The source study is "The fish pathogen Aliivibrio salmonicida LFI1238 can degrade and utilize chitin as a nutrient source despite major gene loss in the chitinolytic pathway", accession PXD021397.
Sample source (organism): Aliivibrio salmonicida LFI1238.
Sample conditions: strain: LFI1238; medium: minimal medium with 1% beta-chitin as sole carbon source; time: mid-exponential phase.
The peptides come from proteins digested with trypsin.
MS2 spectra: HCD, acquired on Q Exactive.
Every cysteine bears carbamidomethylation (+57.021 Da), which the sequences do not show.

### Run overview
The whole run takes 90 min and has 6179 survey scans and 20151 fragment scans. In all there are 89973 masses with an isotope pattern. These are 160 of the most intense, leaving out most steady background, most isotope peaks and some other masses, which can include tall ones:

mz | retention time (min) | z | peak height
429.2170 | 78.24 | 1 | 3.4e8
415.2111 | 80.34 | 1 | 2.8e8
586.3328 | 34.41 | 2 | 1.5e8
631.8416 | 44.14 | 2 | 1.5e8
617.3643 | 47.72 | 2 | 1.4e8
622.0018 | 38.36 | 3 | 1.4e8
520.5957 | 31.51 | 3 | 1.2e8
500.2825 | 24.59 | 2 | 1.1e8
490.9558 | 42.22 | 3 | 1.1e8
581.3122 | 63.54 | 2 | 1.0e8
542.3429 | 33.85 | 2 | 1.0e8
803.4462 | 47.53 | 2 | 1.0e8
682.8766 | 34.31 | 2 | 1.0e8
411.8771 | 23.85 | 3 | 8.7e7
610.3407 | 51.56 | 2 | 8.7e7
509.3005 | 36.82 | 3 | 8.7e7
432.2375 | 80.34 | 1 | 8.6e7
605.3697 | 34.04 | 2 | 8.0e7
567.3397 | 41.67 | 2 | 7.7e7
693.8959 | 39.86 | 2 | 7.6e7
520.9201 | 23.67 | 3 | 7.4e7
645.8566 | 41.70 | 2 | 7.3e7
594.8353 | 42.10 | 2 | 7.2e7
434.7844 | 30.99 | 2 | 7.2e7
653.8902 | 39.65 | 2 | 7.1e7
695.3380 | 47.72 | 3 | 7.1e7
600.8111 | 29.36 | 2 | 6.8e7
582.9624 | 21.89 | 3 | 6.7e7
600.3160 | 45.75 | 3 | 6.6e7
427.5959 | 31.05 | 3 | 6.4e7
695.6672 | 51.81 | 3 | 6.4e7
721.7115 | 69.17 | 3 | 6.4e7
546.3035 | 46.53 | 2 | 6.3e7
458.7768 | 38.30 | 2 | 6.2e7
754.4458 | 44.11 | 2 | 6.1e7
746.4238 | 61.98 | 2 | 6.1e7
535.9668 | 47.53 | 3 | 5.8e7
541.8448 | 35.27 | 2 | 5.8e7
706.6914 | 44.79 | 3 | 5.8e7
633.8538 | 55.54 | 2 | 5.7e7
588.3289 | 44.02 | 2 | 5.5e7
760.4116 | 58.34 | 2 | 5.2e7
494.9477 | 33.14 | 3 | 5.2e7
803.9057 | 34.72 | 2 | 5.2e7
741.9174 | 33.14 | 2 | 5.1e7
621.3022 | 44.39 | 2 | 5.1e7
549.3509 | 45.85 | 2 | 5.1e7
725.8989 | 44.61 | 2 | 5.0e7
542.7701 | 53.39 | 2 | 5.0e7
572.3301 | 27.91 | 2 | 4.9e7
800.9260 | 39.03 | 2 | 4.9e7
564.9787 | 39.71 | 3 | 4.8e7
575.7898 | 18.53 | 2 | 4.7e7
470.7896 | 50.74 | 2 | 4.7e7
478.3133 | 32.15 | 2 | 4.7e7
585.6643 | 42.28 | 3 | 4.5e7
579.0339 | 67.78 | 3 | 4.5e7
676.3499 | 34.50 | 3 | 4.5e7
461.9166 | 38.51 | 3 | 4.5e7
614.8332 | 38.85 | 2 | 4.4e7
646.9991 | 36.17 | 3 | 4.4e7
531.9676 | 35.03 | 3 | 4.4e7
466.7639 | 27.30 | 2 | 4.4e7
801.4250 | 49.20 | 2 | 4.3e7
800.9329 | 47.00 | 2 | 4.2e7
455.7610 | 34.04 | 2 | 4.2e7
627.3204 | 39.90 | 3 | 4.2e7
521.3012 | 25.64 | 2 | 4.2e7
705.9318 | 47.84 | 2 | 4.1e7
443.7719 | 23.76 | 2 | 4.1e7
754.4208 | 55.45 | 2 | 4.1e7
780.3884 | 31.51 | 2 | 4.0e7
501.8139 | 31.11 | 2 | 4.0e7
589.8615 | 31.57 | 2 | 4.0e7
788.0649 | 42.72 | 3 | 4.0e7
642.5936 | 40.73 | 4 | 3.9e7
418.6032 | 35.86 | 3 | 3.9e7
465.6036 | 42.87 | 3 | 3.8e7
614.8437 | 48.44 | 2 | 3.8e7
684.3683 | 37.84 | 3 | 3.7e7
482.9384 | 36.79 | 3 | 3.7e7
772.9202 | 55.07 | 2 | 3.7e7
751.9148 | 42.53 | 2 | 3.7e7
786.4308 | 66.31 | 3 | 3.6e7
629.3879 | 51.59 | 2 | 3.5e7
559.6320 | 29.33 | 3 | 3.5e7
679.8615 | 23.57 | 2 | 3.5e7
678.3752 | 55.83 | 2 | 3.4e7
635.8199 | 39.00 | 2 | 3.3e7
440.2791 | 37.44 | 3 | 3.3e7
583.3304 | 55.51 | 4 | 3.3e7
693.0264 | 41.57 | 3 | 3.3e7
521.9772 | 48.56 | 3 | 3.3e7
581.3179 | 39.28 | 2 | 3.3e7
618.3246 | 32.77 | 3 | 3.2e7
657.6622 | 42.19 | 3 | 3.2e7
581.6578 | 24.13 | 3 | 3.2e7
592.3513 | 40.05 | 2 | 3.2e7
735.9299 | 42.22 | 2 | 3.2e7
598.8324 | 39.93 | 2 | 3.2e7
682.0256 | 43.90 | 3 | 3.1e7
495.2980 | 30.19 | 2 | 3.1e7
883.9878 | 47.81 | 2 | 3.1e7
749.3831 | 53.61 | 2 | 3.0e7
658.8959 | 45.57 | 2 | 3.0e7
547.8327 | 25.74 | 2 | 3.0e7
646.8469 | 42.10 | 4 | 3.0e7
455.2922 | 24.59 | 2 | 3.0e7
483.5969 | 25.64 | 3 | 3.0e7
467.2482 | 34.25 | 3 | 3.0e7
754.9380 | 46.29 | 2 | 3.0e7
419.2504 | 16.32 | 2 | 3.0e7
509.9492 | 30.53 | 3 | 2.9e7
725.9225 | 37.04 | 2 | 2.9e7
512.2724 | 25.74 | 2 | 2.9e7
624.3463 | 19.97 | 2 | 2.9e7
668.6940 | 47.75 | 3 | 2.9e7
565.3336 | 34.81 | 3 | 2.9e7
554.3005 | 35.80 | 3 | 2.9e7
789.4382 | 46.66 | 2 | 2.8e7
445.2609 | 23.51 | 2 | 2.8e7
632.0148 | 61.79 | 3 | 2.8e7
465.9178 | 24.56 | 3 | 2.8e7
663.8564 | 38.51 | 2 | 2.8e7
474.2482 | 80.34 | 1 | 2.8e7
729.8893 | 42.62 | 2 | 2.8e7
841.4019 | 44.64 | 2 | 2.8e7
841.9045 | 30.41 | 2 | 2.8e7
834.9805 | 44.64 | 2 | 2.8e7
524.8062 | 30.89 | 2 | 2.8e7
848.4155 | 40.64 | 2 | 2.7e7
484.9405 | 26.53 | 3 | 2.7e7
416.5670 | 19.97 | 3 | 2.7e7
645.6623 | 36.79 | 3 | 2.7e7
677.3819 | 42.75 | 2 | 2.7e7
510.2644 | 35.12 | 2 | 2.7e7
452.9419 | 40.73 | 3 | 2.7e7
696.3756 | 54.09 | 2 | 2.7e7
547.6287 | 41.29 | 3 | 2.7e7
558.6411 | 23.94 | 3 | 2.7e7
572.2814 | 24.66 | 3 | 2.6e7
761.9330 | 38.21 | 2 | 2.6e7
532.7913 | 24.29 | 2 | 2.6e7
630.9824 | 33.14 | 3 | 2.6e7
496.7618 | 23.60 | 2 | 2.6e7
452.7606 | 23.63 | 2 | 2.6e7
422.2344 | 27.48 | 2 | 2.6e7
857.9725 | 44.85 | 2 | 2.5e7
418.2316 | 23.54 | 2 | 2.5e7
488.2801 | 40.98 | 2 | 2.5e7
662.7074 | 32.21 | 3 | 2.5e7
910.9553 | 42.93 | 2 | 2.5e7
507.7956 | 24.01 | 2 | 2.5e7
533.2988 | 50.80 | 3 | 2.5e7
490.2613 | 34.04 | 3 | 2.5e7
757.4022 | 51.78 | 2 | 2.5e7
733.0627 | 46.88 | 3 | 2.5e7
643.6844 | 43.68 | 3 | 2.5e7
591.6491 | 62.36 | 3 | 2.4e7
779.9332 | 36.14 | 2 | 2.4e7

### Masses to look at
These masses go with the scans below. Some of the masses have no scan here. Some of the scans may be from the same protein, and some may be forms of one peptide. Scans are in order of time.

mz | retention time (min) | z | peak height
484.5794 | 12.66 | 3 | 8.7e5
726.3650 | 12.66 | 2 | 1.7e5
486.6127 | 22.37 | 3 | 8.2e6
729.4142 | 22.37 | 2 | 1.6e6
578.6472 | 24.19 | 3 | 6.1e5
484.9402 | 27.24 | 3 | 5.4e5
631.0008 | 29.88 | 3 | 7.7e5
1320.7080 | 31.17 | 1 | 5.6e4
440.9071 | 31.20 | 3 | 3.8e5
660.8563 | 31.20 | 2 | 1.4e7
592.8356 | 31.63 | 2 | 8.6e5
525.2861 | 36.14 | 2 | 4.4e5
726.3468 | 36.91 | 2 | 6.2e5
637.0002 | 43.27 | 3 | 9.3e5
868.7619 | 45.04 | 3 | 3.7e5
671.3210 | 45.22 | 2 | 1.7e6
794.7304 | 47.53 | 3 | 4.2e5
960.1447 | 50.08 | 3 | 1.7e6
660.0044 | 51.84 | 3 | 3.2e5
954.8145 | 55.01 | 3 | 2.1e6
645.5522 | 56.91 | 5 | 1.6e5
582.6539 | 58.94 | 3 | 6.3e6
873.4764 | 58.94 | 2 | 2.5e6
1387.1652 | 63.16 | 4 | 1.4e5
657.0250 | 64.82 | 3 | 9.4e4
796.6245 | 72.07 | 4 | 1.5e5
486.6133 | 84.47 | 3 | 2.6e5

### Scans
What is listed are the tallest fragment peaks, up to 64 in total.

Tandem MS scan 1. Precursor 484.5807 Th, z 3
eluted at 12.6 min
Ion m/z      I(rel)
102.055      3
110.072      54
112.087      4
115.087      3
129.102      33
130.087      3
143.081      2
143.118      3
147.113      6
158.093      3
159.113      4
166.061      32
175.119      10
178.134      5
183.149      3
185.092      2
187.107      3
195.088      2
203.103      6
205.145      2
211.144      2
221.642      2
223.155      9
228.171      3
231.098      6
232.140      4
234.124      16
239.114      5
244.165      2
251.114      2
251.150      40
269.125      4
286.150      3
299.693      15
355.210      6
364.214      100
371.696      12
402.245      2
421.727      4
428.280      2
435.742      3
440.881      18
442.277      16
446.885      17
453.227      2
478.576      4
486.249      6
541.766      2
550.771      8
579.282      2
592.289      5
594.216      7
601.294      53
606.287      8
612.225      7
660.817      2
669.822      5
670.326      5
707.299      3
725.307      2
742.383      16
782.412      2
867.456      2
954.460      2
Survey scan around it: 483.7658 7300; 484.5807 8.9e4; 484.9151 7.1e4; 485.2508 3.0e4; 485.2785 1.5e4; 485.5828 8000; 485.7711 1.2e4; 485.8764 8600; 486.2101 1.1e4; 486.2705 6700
Annotated peaks: 102.055 is immonium E; 110.072 is immonium H; 112.087 is immonium R-NH3; 158.093 is y(1)-NH3; 175.119 is y(1); 183.149 is int PI-CO; 203.103 is int TE-CO; 211.144 is int PI; 221.642 is y(4)^2; 223.155 is a(2); 231.098 is int TE; 232.140 is y(2); 239.114 is int HT; 251.150 is b(2); 286.150 is int ER; 299.693 is y(5)^2; 355.210 is y(6)-H2O^2; 364.214 is y(6)^2; 421.727 is y(7)^2; 442.277 is y(4); 446.885 is y(11)^3; 478.576 is prec-H2O^3; 486.249 is y(8)^2; 541.766 is y(9)-H2O^2; 550.771 is y(9)^2; 592.289 is y(10)-H2O^2; 601.294 is y(10)^2; 660.817 is y(11)-H2O^2; 669.822 is y(11)^2; 670.326 is y(11)^2 iso1; 707.299 is b(6)-H2O; 725.307 is b(6); 954.460 is y(8)-NH3
Assignment: IHTEEDERPIGR
Match confidence: 0.99
From: DNA-directed RNA polymerase subunit alpha (rpoA, B6EPU9)

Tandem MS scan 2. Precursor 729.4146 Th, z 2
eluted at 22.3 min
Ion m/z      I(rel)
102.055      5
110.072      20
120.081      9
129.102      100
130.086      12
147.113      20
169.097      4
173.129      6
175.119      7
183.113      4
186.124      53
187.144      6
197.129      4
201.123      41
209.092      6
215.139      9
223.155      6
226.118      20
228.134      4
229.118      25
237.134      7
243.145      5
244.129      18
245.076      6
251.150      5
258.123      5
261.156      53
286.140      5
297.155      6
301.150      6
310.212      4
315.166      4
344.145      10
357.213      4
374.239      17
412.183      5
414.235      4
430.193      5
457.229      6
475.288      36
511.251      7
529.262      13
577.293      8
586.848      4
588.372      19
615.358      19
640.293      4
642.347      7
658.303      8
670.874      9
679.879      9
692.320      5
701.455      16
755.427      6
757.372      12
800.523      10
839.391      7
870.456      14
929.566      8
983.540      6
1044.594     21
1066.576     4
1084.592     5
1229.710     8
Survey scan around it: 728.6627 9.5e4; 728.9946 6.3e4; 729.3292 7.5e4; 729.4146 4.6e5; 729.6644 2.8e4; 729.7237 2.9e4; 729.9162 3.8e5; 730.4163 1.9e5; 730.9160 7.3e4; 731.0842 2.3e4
Annotated peaks: 102.055 is immonium E; 129.102 is y(1)-H2O; 130.086 is y(1)-NH3; 147.113 is y(1); 186.124 is int GK; 187.144 is int IT-CO; 197.129 is int IT-H2O; 201.123 is a(2); 215.139 is int IT; 228.134 is int LN; 229.118 is b(2); 243.145 is y(2)-H2O; 244.129 is y(2)-NH3; 245.076 is int DE; 261.156 is y(2); 286.140 is b(3); 297.155 is int EGK-H2O; 301.150 is int GKD; 315.166 is int EGK; 344.145 is int DEV; 357.213 is y(3)-NH3; 374.239 is y(3); 414.235 is b(4); 430.193 is int EGKD; 457.229 is int DEVI; 475.288 is y(4); 511.251 is b(5)-H2O; 529.262 is b(5); 586.848 is y(10)^2; 588.372 is y(5); 615.358 is y(11)^2; 640.293 is b(6)-H2O; 658.303 is b(6); 670.874 is y(12)-H2O^2; 679.879 is y(12)^2; 701.455 is y(6); 757.372 is b(7); 800.523 is y(7); 870.456 is b(8); 929.566 is y(8); 983.540 is b(9); 1044.594 is y(9); 1066.576 is b(10)-H2O; 1084.592 is b(10); 1229.710 is y(11)
Assignment: VEGKDEVIITLNK
Match confidence: 0.99
From: DNA-directed RNA polymerase subunit alpha (rpoA, B6EPU9)

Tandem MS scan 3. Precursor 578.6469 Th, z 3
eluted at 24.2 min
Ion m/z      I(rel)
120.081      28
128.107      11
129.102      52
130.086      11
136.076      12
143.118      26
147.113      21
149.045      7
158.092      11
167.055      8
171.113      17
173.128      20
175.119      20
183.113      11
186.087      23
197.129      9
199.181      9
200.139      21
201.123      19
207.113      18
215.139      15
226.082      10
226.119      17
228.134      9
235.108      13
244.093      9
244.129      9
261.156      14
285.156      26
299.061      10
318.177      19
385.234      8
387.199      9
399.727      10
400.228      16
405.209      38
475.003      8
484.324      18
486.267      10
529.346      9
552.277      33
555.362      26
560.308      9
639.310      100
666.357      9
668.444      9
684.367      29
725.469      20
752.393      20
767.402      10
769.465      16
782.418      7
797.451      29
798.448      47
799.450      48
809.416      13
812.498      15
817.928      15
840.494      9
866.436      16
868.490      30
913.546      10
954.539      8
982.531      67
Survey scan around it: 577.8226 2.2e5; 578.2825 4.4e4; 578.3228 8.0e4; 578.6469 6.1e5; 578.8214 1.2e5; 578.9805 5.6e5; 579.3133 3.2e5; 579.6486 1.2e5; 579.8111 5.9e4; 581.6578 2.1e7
Annotated peaks: 120.081 is immonium F; 129.102 is y(1)-H2O; 130.086 is y(1)-NH3; 147.113 is y(1); 158.092 is int AN-CO; 173.128 is a(2); 183.113 is b(2)-H2O; 186.087 is int AN; 197.129 is int TI-H2O; 200.139 is int NI-CO; 201.123 is b(2); 207.113 is int SF-CO; 215.139 is int TI; 228.134 is int NI; 235.108 is int SF; 244.129 is y(2)-NH3; 261.156 is y(2); 318.177 is y(3); 387.199 is y(4)-H2O; 405.209 is y(4); 486.267 is b(4); 552.277 is y(5); 639.310 is y(6); 666.357 is b(6)-H2O; 684.367 is b(6); 752.393 is y(7); 767.402 is y(14)^2; 797.451 is b(7); 809.416 is y(15)-NH3^2; 817.928 is y(15)^2; 840.494 is a(8); 866.436 is y(8); 868.490 is b(8); 954.539 is a(9); 982.531 is b(9)
Assignment: VTERPTIANISFSGNK
Match confidence: 0.99
From: Outer membrane protein assembly factor BamA (yaeT, B6EK49)
Apparently also in the isolation window: ENTSGIAPLVR, 2+, precursor 578.82. Ions: 175.119 is y(1); 244.093 is b(2); 484.324 is y(4); 555.362 is y(5); 668.444 is y(6); 725.469 is y(7); 812.498 is y(8); 913.546 is y(9)

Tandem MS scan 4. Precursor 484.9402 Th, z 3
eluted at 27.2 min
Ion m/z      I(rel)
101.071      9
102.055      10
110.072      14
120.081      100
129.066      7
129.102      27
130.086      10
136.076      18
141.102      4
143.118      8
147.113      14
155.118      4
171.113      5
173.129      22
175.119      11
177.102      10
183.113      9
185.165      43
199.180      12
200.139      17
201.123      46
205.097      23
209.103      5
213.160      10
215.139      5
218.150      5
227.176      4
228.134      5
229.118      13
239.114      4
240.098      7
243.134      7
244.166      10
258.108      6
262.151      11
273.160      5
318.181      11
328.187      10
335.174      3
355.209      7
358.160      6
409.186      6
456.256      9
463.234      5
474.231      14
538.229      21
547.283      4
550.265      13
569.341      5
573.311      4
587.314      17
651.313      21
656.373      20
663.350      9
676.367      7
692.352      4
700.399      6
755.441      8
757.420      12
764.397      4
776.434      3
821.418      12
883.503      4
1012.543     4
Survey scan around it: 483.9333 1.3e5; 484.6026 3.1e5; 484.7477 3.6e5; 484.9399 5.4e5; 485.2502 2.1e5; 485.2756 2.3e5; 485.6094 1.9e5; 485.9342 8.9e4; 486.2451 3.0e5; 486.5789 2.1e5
Annotated peaks: 101.071 is immonium Q; 102.055 is immonium E; 110.072 is immonium H; 129.102 is y(1)-H2O; 130.086 is y(1)-NH3; 147.113 is y(1); 185.165 is a(2); 200.139 is y(2)-H2O; 201.123 is y(2)-NH3; 213.160 is b(2); 218.150 is y(2); 328.187 is b(3); 355.209 is y(3); 358.160 is int DIE; 456.256 is y(4); 569.341 is y(5); 656.373 is y(6); 755.441 is y(7); 883.503 is y(8); 1012.543 is y(9)
Assignment: LVDIEQVSLTHAK
Match confidence: 0.99
From: DNA-directed RNA polymerase subunit alpha (rpoA, B6EPU9)

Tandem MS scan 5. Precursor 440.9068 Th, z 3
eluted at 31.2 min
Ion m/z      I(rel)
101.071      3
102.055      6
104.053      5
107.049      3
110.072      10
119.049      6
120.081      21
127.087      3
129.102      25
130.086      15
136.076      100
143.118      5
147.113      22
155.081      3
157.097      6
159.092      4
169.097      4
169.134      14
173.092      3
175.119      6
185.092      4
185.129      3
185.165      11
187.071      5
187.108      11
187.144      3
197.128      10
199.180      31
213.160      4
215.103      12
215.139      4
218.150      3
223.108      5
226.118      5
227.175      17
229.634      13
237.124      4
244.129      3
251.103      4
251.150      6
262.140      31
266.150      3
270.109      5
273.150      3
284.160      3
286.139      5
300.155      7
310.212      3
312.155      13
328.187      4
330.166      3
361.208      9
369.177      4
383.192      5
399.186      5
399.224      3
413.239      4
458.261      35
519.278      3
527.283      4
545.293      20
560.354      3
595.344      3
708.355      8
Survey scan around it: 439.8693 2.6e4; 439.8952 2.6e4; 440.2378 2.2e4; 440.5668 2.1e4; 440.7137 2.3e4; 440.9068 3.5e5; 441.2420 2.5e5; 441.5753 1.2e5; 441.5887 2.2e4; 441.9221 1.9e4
Annotated peaks: 129.102 is y(1)-H2O; 130.086 is y(1)-NH3; 136.076 is immonium Y; 147.113 is y(1); 155.081 is int AT-H2O; 157.097 is int SP-CO; 169.134 is int PV-CO; 173.092 is int AT; 185.092 is int SP; 185.165 is int LV-CO; 187.071 is int DA; 187.108 is int VD-CO; 197.128 is int PV; 199.180 is a(2); 213.160 is int LV; 215.103 is int VD; 223.108 is int YS-CO; 227.175 is b(2); 229.634 is y(4)^2; 244.129 is y(2)-H2O; 251.103 is int YS; 262.140 is y(2); 266.150 is int SPV-H2O; 273.150 is y(5)^2; 284.160 is int SPV; 286.139 is int VDA; 312.155 is int PVD; 328.187 is int LVD; 361.208 is y(3); 399.186 is int SPVD; 399.224 is int LVDA; 458.261 is y(4); 527.283 is y(5)-H2O; 545.293 is y(5); 595.344 is b(6)-H2O; 708.355 is y(6)
Assignment: LLVDATYSPVDK
Match confidence: 0.99
From: DNA-directed RNA polymerase subunit alpha (rpoA, B6EPU9)

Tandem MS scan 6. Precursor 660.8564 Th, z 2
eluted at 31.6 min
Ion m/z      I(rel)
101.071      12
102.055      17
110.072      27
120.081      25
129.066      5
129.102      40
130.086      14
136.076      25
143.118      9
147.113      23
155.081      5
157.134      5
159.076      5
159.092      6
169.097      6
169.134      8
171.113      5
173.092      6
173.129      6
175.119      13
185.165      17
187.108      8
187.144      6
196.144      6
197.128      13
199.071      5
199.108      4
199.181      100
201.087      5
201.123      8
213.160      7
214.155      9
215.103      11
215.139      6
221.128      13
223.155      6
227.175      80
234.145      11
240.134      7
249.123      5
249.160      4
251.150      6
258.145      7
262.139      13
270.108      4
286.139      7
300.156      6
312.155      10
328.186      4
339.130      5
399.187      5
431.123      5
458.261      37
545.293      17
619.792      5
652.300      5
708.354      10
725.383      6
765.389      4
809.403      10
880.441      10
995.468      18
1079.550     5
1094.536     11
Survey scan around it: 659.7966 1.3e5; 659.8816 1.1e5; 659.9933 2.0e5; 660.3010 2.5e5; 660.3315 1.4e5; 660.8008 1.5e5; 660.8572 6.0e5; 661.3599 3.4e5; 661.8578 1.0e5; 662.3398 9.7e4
Same neutral mass as scan 5, at another charge and at about the same time. The peaks in common include that scan's b(2), y(1), y(2), y(4), y(5) and y(6).
Annotated peaks: 129.102 is y(1)-H2O; 130.086 is y(1)-NH3; 136.076 is immonium Y; 147.113 is y(1); 155.081 is int AT-H2O; 169.134 is int PV-CO; 173.092 is int AT; 185.165 is int LV-CO; 187.108 is int VD-CO; 197.128 is int PV; 199.181 is a(2); 213.160 is int LV; 215.103 is int VD; 227.175 is b(2); 262.139 is y(2); 286.139 is int VDA; 312.155 is int PVD; 328.186 is int LVD; 399.187 is int SPVD; 458.261 is y(4); 545.293 is y(5); 708.354 is y(6); 809.403 is y(7); 880.441 is y(8); 995.468 is y(9); 1094.536 is y(10)
Assignment: LLVDATYSPVDK
Match confidence: 0.99
From: DNA-directed RNA polymerase subunit alpha (rpoA, B6EPU9)

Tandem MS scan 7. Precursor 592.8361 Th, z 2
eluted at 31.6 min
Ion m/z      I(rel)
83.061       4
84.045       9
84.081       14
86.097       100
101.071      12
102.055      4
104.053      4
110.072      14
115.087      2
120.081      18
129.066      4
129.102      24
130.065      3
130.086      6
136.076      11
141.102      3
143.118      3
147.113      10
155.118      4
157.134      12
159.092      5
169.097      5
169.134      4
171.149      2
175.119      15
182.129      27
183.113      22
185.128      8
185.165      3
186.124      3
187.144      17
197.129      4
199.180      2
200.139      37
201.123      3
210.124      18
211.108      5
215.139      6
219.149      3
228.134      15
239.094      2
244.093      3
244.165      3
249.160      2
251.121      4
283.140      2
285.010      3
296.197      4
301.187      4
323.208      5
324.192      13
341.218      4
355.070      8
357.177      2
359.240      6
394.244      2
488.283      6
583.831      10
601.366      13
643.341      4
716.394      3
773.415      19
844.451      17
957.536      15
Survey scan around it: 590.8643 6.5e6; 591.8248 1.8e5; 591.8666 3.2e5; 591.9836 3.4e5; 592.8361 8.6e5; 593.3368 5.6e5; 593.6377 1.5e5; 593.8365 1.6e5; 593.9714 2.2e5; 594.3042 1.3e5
Annotated peaks: 84.045 is immonium E-H2O; 86.097 is immonium L/I; 101.071 is a(1); 102.055 is immonium E; 129.066 is int AG; 157.134 is int LA-CO; 175.119 is y(1); 185.128 is int LA; 200.139 is a(2); 210.124 is b(2)-H2O; 211.108 is b(2)-NH3; 228.134 is b(2); 244.093 is int AGD; 301.187 is y(5)^2; 323.208 is b(3)-H2O; 324.192 is b(3)-NH3; 341.218 is b(3); 357.177 is int LAGD; 359.240 is y(3); 394.244 is b(4)-H2O; 488.283 is y(4); 583.831 is prec-H2O^2; 601.366 is y(5); 716.394 is y(6); 773.415 is y(7); 844.451 is y(8); 957.536 is y(9)
Assignment: QVLAGDIEALR
Match confidence: 0.99
From: Outer membrane protein assembly factor BamA (yaeT, B6EK49)

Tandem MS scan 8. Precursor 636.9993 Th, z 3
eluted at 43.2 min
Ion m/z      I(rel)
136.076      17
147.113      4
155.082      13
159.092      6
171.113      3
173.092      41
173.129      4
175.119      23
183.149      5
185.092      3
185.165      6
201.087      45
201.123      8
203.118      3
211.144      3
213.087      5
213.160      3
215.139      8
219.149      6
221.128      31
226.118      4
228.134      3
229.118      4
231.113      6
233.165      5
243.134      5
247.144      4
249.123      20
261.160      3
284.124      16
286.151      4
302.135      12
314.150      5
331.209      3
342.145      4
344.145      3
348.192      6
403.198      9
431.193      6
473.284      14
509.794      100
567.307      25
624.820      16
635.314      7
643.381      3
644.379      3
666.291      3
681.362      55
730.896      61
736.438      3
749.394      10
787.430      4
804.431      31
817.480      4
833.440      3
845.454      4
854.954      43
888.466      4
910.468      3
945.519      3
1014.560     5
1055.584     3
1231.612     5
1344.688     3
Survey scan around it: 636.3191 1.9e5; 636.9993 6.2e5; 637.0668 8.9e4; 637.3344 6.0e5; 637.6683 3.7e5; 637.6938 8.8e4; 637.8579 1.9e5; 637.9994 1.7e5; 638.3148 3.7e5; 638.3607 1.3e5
Annotated peaks: 171.113 is int GL; 173.092 is a(2); 175.119 is y(1); 185.165 is int VI-CO; 201.087 is b(2); 201.123 is int ID-CO; 213.160 is int VI; 219.149 is int FV-CO; 221.128 is int TF-CO; 229.118 is int ID; 231.113 is int TF-H2O; 247.144 is int FV; 249.123 is int TF; 284.124 is b(3)-H2O; 286.151 is y(2)-NH3; 302.135 is b(3); 344.145 is int IDD; 348.192 is int TFV; 431.193 is b(4)-H2O; 473.284 is y(4); 509.794 is y(8)^2; 567.307 is y(9)^2; 624.820 is y(10)^2; 681.362 is y(11)^2; 730.896 is y(12)^2; 749.394 is y(6); 804.431 is y(13)^2; 854.954 is y(14)^2; 888.466 is y(7)-NH3; 910.468 is y(15)-H2O^2; 1231.612 is y(10)-NH3; 1344.688 is y(11)-NH3
Assignment: AETFVIDDIRFEGLQR
Match confidence: 0.99
From: Outer membrane protein assembly factor BamA (yaeT, B6EK49)

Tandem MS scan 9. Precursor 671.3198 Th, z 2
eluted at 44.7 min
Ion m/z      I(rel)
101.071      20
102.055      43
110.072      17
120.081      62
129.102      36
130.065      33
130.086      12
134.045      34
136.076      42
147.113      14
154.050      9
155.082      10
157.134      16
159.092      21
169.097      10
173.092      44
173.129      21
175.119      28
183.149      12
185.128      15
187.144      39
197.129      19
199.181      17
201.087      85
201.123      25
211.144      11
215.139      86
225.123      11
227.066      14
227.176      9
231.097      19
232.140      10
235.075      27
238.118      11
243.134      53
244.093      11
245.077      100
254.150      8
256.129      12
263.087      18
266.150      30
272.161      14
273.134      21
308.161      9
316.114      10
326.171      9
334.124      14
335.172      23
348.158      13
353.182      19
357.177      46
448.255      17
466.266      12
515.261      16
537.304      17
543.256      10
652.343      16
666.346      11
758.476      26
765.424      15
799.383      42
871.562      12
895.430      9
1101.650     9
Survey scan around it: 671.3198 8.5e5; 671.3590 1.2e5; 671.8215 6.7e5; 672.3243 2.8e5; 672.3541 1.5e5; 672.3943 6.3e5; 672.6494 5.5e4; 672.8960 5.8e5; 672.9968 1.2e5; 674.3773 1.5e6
Annotated peaks: 102.055 is immonium E; 134.045 is y(1); 159.092 is immonium W; 215.139 is a(2); 225.123 is b(2)-H2O; 238.118 is int PAS-H2O; 243.134 is b(2); 245.077 is y(2)-H2O; 254.150 is int ASI-H2O; 256.129 is int PAS; 263.087 is y(2); 266.150 is int PPA; 272.161 is int ASI; 316.114 is y(3)-H2O; 334.124 is y(3); 353.182 is int PPAS; 357.177 is b(3); 466.266 is int PPASI; 515.261 is a(4); 537.304 is int PPASIA; 543.256 is b(4); 799.383 is y(8); 895.430 is b(8)
Assignment: LENWPPASIAED
Match confidence: 0.99
From: DNA-directed RNA polymerase subunit alpha (rpoA, B6EPU9)

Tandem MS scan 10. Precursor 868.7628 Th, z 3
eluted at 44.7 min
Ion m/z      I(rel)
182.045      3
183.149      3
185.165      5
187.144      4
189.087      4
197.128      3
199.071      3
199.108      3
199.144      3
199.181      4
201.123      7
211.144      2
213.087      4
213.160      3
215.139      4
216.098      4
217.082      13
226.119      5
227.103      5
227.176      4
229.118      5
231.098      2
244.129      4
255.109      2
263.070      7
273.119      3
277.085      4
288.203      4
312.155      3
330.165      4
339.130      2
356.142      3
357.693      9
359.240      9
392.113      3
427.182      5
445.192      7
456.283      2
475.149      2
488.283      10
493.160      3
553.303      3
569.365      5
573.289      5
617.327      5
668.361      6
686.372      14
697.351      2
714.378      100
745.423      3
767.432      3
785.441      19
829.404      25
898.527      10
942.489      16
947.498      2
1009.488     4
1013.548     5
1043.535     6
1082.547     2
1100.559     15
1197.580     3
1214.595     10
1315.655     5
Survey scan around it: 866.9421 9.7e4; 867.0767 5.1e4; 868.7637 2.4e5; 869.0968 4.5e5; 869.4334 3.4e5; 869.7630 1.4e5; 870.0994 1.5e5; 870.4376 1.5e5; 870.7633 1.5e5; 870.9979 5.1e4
Annotated peaks: 185.165 is int LV-CO; 187.144 is int TL-CO; 189.087 is a(2); 197.128 is int TL-H2O; 199.071 is b(2)-H2O; 199.108 is int PE-CO; 201.123 is int DL-CO; 213.087 is int DP; 213.160 is int LV; 215.139 is int TL; 216.098 is int TN; 217.082 is b(2); 227.103 is int PE; 229.118 is int DL; 231.098 is int ET; 244.129 is int DK; 255.109 is int TNG-H2O; 263.070 is int DM(+15.99); 273.119 is int TNG; 277.085 is int M(+15.99)E; 288.203 is y(2); 312.155 is b(3)-H2O; 330.165 is b(3); 356.142 is int PEE; 357.693 is y(6)^2; 359.240 is y(3); 392.113 is int DM(+15.99)E; 427.182 is b(4)-H2O; 445.192 is b(4); 456.283 is int DKLV; 488.283 is y(4); 493.160 is int DM(+15.99)ET; 573.289 is b(5); 617.327 is y(5); 668.361 is b(6)-H2O; 686.372 is b(6); 697.351 is y(6)-NH3; 714.378 is y(6); 767.432 is b(7)-H2O; 785.441 is b(7); 829.404 is y(7); 898.527 is b(8); 942.489 is y(8); 1013.548 is b(9); 1043.535 is y(9); 1082.547 is y(10)-H2O; 1100.559 is y(10); 1197.580 is y(11)-NH3; 1214.595 is y(11); 1315.655 is y(12)
Assignment: TDLDKLVIDM(+15.99)ETNGTLDPEEAIR
Match confidence: 0.99
From: DNA-directed RNA polymerase subunit alpha (rpoA, B6EPU9)

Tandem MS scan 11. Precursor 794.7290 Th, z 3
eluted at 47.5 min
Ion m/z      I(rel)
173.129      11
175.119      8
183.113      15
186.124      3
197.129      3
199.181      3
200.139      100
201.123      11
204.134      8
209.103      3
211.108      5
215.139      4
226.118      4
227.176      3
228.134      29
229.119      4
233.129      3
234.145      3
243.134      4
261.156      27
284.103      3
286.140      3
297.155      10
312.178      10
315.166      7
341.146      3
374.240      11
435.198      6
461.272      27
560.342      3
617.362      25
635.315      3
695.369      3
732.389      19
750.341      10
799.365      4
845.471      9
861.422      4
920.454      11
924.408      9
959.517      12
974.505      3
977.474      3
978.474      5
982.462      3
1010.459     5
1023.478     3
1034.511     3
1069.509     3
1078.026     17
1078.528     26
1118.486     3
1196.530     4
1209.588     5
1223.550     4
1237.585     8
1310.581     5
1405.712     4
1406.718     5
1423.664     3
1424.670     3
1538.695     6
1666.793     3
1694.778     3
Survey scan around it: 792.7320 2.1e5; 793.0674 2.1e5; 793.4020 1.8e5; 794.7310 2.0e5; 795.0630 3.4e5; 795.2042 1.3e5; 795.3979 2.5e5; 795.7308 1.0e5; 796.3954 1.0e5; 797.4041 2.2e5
Annotated peaks: 173.129 is int IS-CO; 183.113 is int IS-H2O; 186.124 is y(2)-H2O; 200.139 is a(2); 201.123 is int IS; 204.134 is y(2); 211.108 is b(2)-NH3; 228.134 is b(2); 229.119 is int LD; 261.156 is y(3); 286.140 is int LDG; 297.155 is b(3)-H2O; 315.166 is b(3); 374.240 is y(4); 435.198 is int DYR; 461.272 is y(5); 560.342 is y(6); 617.362 is y(7); 732.389 is y(8); 845.471 is y(9); 920.454 is y(16)^2; 959.517 is y(10); 977.474 is b(8); 1034.511 is y(18)^2; 1069.509 is y(19)-NH3^2; 1078.026 is y(19)^2; 1078.528 is y(19)^2 iso1; 1209.588 is a(10); 1237.585 is b(10); 1405.712 is y(13); 1406.718 is y(13) iso1; 1423.664 is b(11); 1424.670 is b(11) iso1
Assignment: NISLDYRDPYWNLDGVSLGGK
Match confidence: 0.99
From: Outer membrane protein assembly factor BamA (yaeT, B6EK49)

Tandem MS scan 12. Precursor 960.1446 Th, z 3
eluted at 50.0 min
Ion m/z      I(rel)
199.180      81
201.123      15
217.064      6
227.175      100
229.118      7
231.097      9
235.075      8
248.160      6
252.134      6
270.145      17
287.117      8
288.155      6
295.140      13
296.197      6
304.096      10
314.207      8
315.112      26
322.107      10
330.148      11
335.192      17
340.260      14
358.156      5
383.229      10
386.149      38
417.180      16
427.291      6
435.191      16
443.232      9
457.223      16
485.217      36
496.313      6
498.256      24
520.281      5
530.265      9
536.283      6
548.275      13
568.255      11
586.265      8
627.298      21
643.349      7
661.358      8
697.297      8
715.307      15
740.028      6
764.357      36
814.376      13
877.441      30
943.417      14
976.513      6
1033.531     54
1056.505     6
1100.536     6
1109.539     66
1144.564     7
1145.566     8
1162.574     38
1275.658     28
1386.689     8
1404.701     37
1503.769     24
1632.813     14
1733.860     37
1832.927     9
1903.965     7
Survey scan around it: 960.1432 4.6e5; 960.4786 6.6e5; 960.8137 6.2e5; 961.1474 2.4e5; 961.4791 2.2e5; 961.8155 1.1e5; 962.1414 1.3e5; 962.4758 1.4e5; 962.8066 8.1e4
Annotated peaks: 199.180 is a(2); 201.123 is int LS; 217.064 is int SM(+15.99)-H2O; 227.175 is b(2); 229.118 is int EV; 231.097 is int TE; 235.075 is int SM(+15.99); 248.160 is y(2); 270.145 is int LSS-H2O; 288.155 is int LSS; 296.197 is int LLS-H2O; 304.096 is int SSM(+15.99)-H2O; 314.207 is int LLS; 315.112 is int PGC; 322.107 is int SSM(+15.99); 335.192 is y(3); 340.260 is b(3); 386.149 is int PGCA; 427.291 is b(4); 435.191 is int LSSM(+15.99); 485.217 is int PGCAV; 496.313 is b(5)-H2O; 498.256 is y(4); 586.265 is int PGCAVT; 627.298 is y(5); 643.349 is b(6)-H2O; 661.358 is b(6); 764.357 is y(6); 877.441 is y(7); 976.513 is y(8); 1033.531 is y(9); 1100.536 is y(20)-H2O^2; 1109.539 is y(20)^2; 1144.564 is y(10)-H2O; 1145.566 is b(11); 1162.574 is y(10); 1275.658 is y(11); 1386.689 is y(12)-H2O; 1404.701 is y(12); 1503.769 is y(13); 1632.813 is y(14); 1733.860 is y(15); 1832.927 is y(16); 1903.965 is y(17)
Assignment: ILLSSM(+15.99)PGCAVTEVEIEGVLHEYSTK
Match confidence: 0.99
From: DNA-directed RNA polymerase subunit alpha (rpoA, B6EPU9)

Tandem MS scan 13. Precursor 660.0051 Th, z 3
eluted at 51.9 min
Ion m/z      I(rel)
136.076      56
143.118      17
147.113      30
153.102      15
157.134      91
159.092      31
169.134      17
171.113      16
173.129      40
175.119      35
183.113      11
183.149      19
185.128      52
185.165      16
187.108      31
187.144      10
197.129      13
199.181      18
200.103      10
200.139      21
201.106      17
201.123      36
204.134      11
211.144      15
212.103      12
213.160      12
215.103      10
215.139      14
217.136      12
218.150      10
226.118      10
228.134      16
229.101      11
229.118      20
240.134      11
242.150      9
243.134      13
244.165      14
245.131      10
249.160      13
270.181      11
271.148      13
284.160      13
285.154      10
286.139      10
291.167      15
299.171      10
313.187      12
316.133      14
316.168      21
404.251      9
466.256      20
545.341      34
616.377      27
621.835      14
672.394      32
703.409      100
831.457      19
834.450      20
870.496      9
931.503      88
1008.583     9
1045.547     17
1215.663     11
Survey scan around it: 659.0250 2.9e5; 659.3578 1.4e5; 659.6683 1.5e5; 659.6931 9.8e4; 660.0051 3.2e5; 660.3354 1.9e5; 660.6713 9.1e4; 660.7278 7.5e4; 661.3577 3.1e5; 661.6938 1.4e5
Annotated peaks: no assignments
Assignment: none found

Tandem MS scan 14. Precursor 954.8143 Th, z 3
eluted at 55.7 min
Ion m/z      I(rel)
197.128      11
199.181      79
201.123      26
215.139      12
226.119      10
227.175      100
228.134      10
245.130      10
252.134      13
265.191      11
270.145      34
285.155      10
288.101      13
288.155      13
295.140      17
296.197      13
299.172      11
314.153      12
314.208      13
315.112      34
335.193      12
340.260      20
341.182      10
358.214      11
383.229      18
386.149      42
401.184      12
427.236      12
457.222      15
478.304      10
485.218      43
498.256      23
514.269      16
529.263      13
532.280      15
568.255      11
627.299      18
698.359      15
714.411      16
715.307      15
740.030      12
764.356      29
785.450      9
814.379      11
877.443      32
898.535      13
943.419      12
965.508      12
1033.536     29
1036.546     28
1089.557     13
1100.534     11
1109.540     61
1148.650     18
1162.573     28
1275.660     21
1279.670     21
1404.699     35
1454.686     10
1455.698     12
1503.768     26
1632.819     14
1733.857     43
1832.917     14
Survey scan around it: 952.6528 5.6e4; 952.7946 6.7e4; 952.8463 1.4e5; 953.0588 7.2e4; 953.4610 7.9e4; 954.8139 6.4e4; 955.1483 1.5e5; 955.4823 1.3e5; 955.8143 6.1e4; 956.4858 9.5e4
Against scan 12, this peptide measures about 15.99 Da lighter. The peaks in common include scan 12's y(10), y(11), y(12), y(13), y(14), y(15), y(16) and y(20)^2.
Annotated peaks: 199.181 is a(2); 201.123 is int LS; 227.175 is b(2); 270.145 is int LSS-H2O; 288.155 is int LSS; 296.197 is int LLS-H2O; 314.153 is y(5)^2; 314.208 is int LLS; 315.112 is int PGC; 335.193 is y(3); 340.260 is b(3); 386.149 is int PGCA; 485.218 is int PGCAV; 498.256 is y(4); 627.299 is y(5); 764.356 is y(6); 877.443 is y(7); 1033.536 is y(9); 1100.534 is y(20)-H2O^2; 1109.540 is y(20)^2; 1162.573 is y(10); 1275.660 is y(11); 1404.699 is y(12); 1503.768 is y(13); 1632.819 is y(14); 1733.857 is y(15); 1832.917 is y(16)
Assignment: ILLSSMPGCAVTEVEIEGVLHEYSTK
Match confidence: 0.99
From: DNA-directed RNA polymerase subunit alpha (rpoA, B6EPU9)

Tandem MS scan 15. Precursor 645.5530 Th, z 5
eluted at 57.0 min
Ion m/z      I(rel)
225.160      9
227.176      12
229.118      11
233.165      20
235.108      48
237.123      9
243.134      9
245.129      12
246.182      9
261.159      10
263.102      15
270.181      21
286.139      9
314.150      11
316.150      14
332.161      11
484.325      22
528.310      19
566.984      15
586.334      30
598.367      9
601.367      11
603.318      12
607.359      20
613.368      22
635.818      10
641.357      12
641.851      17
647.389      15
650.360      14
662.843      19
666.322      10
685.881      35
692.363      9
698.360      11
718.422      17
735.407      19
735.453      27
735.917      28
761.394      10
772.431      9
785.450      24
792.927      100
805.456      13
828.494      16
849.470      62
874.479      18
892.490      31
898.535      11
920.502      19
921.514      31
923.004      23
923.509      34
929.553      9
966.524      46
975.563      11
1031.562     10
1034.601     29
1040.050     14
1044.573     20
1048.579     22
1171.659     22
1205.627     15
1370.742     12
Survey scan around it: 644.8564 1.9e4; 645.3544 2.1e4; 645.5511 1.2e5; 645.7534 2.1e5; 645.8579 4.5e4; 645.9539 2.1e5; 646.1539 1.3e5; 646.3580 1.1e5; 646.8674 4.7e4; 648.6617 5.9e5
Annotated peaks: 227.176 is int LL; 229.118 is int ID; 233.165 is int FI-CO; 235.108 is int FS; 245.129 is int PF; 261.159 is int FI; 270.181 is b(3); 286.139 is int LGD; 314.150 is int SPF-H2O; 332.161 is int SPF; 586.334 is y(10)^2; 607.359 is y(5); 641.357 is y(11)-H2O^2; 641.851 is y(11)-NH3^2; 650.360 is y(11)^2; 685.881 is y(12)^2; 718.422 is y(6)-NH3; 735.407 is y(13)^2; 735.453 is y(6); 792.927 is y(14)^2; 849.470 is y(15)^2; 921.514 is y(8); 923.004 is y(16)^2; 923.509 is y(16)^2 iso1; 966.524 is y(17)^2; 1034.601 is y(9); 1040.050 is y(18)^2; 1048.579 is b(11); 1171.659 is y(10); 1370.742 is y(12)
Assignment: GVLLVHGLGDSPFSFIDVAQHLADKGYLVR
Match confidence: 0.99
From: Lipoprotein (VSAL_II0099, B6EQ84)

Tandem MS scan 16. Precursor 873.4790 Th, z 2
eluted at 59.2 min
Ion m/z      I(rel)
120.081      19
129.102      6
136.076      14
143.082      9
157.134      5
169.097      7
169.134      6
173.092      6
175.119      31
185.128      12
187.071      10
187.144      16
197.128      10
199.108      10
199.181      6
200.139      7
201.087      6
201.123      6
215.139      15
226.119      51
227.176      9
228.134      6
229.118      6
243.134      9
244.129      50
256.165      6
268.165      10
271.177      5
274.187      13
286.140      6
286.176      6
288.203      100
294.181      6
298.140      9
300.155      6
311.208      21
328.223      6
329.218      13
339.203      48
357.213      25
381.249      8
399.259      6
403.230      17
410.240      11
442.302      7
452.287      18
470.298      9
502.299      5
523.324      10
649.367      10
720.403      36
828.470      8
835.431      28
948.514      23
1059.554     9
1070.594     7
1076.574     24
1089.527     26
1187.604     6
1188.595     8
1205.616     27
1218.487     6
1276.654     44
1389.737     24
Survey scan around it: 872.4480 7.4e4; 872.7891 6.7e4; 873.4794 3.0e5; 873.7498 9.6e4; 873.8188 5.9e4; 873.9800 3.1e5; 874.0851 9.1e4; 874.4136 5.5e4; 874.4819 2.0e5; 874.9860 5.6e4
Annotated peaks: 120.081 is immonium F; 143.082 is b(2); 157.134 is int LA-CO; 173.092 is int AT; 175.119 is y(1); 185.128 is int LA; 187.071 is int DA; 187.144 is int TI-CO; 197.128 is int TI-H2O; 199.181 is int IL-CO; 201.087 is int AE; 201.123 is int LD-CO; 215.139 is int TI; 226.119 is b(3)-H2O; 227.176 is int IL; 229.118 is int LD; 244.129 is b(3); 268.165 is int ATI-H2O; 271.177 is y(2)-NH3; 286.176 is int ATI; 288.203 is y(2); 300.155 is int LDA; 328.223 is int TIL; 329.218 is a(4); 339.203 is b(4)-H2O; 357.213 is b(4); 399.259 is int ATIL; 403.230 is y(3); 442.302 is a(5); 452.287 is b(5)-H2O; 470.298 is b(5); 502.299 is y(4); 523.324 is b(6)-H2O; 649.367 is y(5); 720.403 is y(6); 835.431 is y(7); 948.514 is y(8); 1059.554 is y(9)-NH3; 1076.574 is y(9); 1187.604 is y(10)-H2O; 1188.595 is y(10)-NH3; 1205.616 is y(10); 1276.654 is y(11); 1389.737 is y(12)
Assignment: AATILAEQLDAFVDLR
Match confidence: 0.99
From: DNA-directed RNA polymerase subunit alpha (rpoA, B6EPU9)

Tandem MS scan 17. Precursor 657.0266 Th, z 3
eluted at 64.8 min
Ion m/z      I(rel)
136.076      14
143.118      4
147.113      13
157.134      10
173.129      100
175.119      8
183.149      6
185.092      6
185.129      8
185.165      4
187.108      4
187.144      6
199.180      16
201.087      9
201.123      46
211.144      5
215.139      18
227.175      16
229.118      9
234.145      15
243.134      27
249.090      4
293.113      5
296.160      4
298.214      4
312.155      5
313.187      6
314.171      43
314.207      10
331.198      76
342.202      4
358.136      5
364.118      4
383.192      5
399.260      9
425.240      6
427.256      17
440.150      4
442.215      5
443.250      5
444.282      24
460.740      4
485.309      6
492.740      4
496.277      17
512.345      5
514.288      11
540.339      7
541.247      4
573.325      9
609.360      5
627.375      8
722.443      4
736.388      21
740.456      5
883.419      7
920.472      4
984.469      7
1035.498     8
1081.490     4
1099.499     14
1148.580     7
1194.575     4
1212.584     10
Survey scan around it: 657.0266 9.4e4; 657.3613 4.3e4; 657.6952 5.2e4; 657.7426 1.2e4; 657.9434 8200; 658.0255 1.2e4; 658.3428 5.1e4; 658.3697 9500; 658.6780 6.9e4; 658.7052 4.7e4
Annotated peaks: no assignments
Assignment: no peptide assigned

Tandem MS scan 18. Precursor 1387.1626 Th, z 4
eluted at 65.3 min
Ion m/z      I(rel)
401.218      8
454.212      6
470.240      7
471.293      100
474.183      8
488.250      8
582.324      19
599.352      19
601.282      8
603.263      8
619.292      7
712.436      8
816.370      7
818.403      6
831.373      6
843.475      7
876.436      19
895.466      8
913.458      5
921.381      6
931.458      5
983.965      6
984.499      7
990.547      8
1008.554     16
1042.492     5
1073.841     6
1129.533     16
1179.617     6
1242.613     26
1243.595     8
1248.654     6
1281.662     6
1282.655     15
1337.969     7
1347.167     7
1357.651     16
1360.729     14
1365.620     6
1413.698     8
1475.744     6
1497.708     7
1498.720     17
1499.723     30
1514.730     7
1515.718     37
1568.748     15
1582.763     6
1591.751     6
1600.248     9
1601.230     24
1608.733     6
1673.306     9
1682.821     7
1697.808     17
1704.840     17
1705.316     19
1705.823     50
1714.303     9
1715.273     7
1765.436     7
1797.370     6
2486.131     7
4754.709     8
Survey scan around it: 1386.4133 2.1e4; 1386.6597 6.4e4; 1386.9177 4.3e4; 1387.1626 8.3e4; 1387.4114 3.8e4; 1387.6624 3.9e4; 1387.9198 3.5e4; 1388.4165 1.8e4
Annotated peaks: no assignments
Assignment: unassigned

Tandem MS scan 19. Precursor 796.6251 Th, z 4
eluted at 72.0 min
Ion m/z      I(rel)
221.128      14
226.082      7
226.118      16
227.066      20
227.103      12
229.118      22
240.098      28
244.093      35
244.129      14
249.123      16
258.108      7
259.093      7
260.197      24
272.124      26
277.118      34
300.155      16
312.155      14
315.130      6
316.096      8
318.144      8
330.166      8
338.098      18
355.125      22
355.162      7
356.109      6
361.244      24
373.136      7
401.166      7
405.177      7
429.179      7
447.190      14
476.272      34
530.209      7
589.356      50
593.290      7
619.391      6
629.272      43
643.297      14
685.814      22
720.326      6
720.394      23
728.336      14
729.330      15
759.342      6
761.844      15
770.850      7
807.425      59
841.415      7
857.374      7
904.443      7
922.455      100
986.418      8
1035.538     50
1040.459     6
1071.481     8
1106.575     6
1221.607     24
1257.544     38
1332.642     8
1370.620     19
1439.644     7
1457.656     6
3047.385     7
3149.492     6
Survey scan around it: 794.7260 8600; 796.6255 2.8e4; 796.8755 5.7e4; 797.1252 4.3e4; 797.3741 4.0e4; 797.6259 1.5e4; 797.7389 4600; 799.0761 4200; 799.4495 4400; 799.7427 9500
Annotated peaks: no assignments
Assignment: not identified

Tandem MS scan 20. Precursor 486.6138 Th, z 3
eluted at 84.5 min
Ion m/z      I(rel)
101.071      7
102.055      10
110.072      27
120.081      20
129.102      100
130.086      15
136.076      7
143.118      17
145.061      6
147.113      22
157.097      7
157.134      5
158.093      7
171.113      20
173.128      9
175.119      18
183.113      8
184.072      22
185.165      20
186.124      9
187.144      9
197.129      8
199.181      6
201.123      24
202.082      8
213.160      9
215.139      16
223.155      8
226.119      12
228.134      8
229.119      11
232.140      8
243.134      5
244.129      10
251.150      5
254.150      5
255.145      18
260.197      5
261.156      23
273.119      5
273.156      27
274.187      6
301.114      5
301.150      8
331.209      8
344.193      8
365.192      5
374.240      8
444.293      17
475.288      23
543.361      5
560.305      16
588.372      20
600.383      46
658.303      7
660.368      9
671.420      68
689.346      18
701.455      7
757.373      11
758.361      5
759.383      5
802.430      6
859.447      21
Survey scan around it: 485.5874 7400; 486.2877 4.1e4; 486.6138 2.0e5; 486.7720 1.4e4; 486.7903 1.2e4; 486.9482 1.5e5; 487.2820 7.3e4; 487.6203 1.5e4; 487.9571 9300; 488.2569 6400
Same neutral mass as scan 2, at another charge, but 62 min later. Shared peaks include that scan's b(6), b(7), y(1), y(2), y(3), y(4), y(5) and y(6).
Annotated peaks: 102.055 is immonium E; 129.102 is y(1)-H2O; 130.086 is y(1)-NH3; 147.113 is y(1); 201.123 is a(2); 229.119 is b(2); 244.129 is y(2)-NH3; 261.156 is y(2); 374.240 is y(3); 475.288 is y(4); 588.372 is y(5); 658.303 is b(6); 701.455 is y(6); 757.373 is b(7)
Assignment: VEGKDEVIITLNK
Match confidence: 0.99
From: DNA-directed RNA polymerase subunit alpha (rpoA, B6EPU9)

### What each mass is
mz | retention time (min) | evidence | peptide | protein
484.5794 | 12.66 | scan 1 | IHTEEDERPIGR | rpoA
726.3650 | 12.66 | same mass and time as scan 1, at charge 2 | IHTEEDERPIGR | rpoA
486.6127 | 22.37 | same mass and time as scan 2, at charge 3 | VEGKDEVIITLNK | rpoA
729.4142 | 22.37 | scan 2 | VEGKDEVIITLNK | rpoA
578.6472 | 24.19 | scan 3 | VTERPTIANISFSGNK | yaeT
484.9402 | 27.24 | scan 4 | LVDIEQVSLTHAK | rpoA
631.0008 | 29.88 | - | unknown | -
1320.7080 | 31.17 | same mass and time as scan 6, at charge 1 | LLVDATYSPVDK | rpoA
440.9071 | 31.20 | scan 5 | LLVDATYSPVDK | rpoA
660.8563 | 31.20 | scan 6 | LLVDATYSPVDK | rpoA
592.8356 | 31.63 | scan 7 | QVLAGDIEALR | yaeT
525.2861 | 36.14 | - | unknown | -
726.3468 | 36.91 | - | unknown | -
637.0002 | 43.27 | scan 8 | AETFVIDDIRFEGLQR | yaeT
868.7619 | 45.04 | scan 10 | TDLDKLVIDM(+15.99)ETNGTLDPEEAIR | rpoA
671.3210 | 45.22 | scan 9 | LENWPPASIAED | rpoA
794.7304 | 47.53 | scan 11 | NISLDYRDPYWNLDGVSLGGK | yaeT
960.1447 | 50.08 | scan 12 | ILLSSM(+15.99)PGCAVTEVEIEGVLHEYSTK | rpoA
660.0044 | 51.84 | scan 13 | unknown | -
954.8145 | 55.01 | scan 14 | ILLSSMPGCAVTEVEIEGVLHEYSTK | rpoA
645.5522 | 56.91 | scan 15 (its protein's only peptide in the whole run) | GVLLVHGLGDSPFSFIDVAQHLADKGYLVR | Lipoprotein (B6EQ84) (rests on one peptide)
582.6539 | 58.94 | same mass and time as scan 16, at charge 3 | AATILAEQLDAFVDLR | rpoA
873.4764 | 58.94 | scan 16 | AATILAEQLDAFVDLR | rpoA
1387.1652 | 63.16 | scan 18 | unknown | -
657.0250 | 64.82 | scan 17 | unknown | -
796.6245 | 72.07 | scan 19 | unknown | -
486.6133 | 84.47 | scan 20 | VEGKDEVIITLNK | rpoA

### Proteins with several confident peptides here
- Scans 1, 2, 4, 5, 6, 9, 10, 12, 14, 16 and 20: 8 peptides of DNA-directed RNA polymerase subunit alpha (rpoA, B6EPU9). These scans cover residues 13-25, 46-71, 92-104, 159-182, 196-218, 220-235 and 318-329 of its 329 residues.
- Scans 3, 7, 8 and 11: 4 peptides of Outer membrane protein assembly factor BamA (yaeT, B6EK49). These scans cover residues 21-36, 88-103, 217-227 and 468-488 of its 806 residues.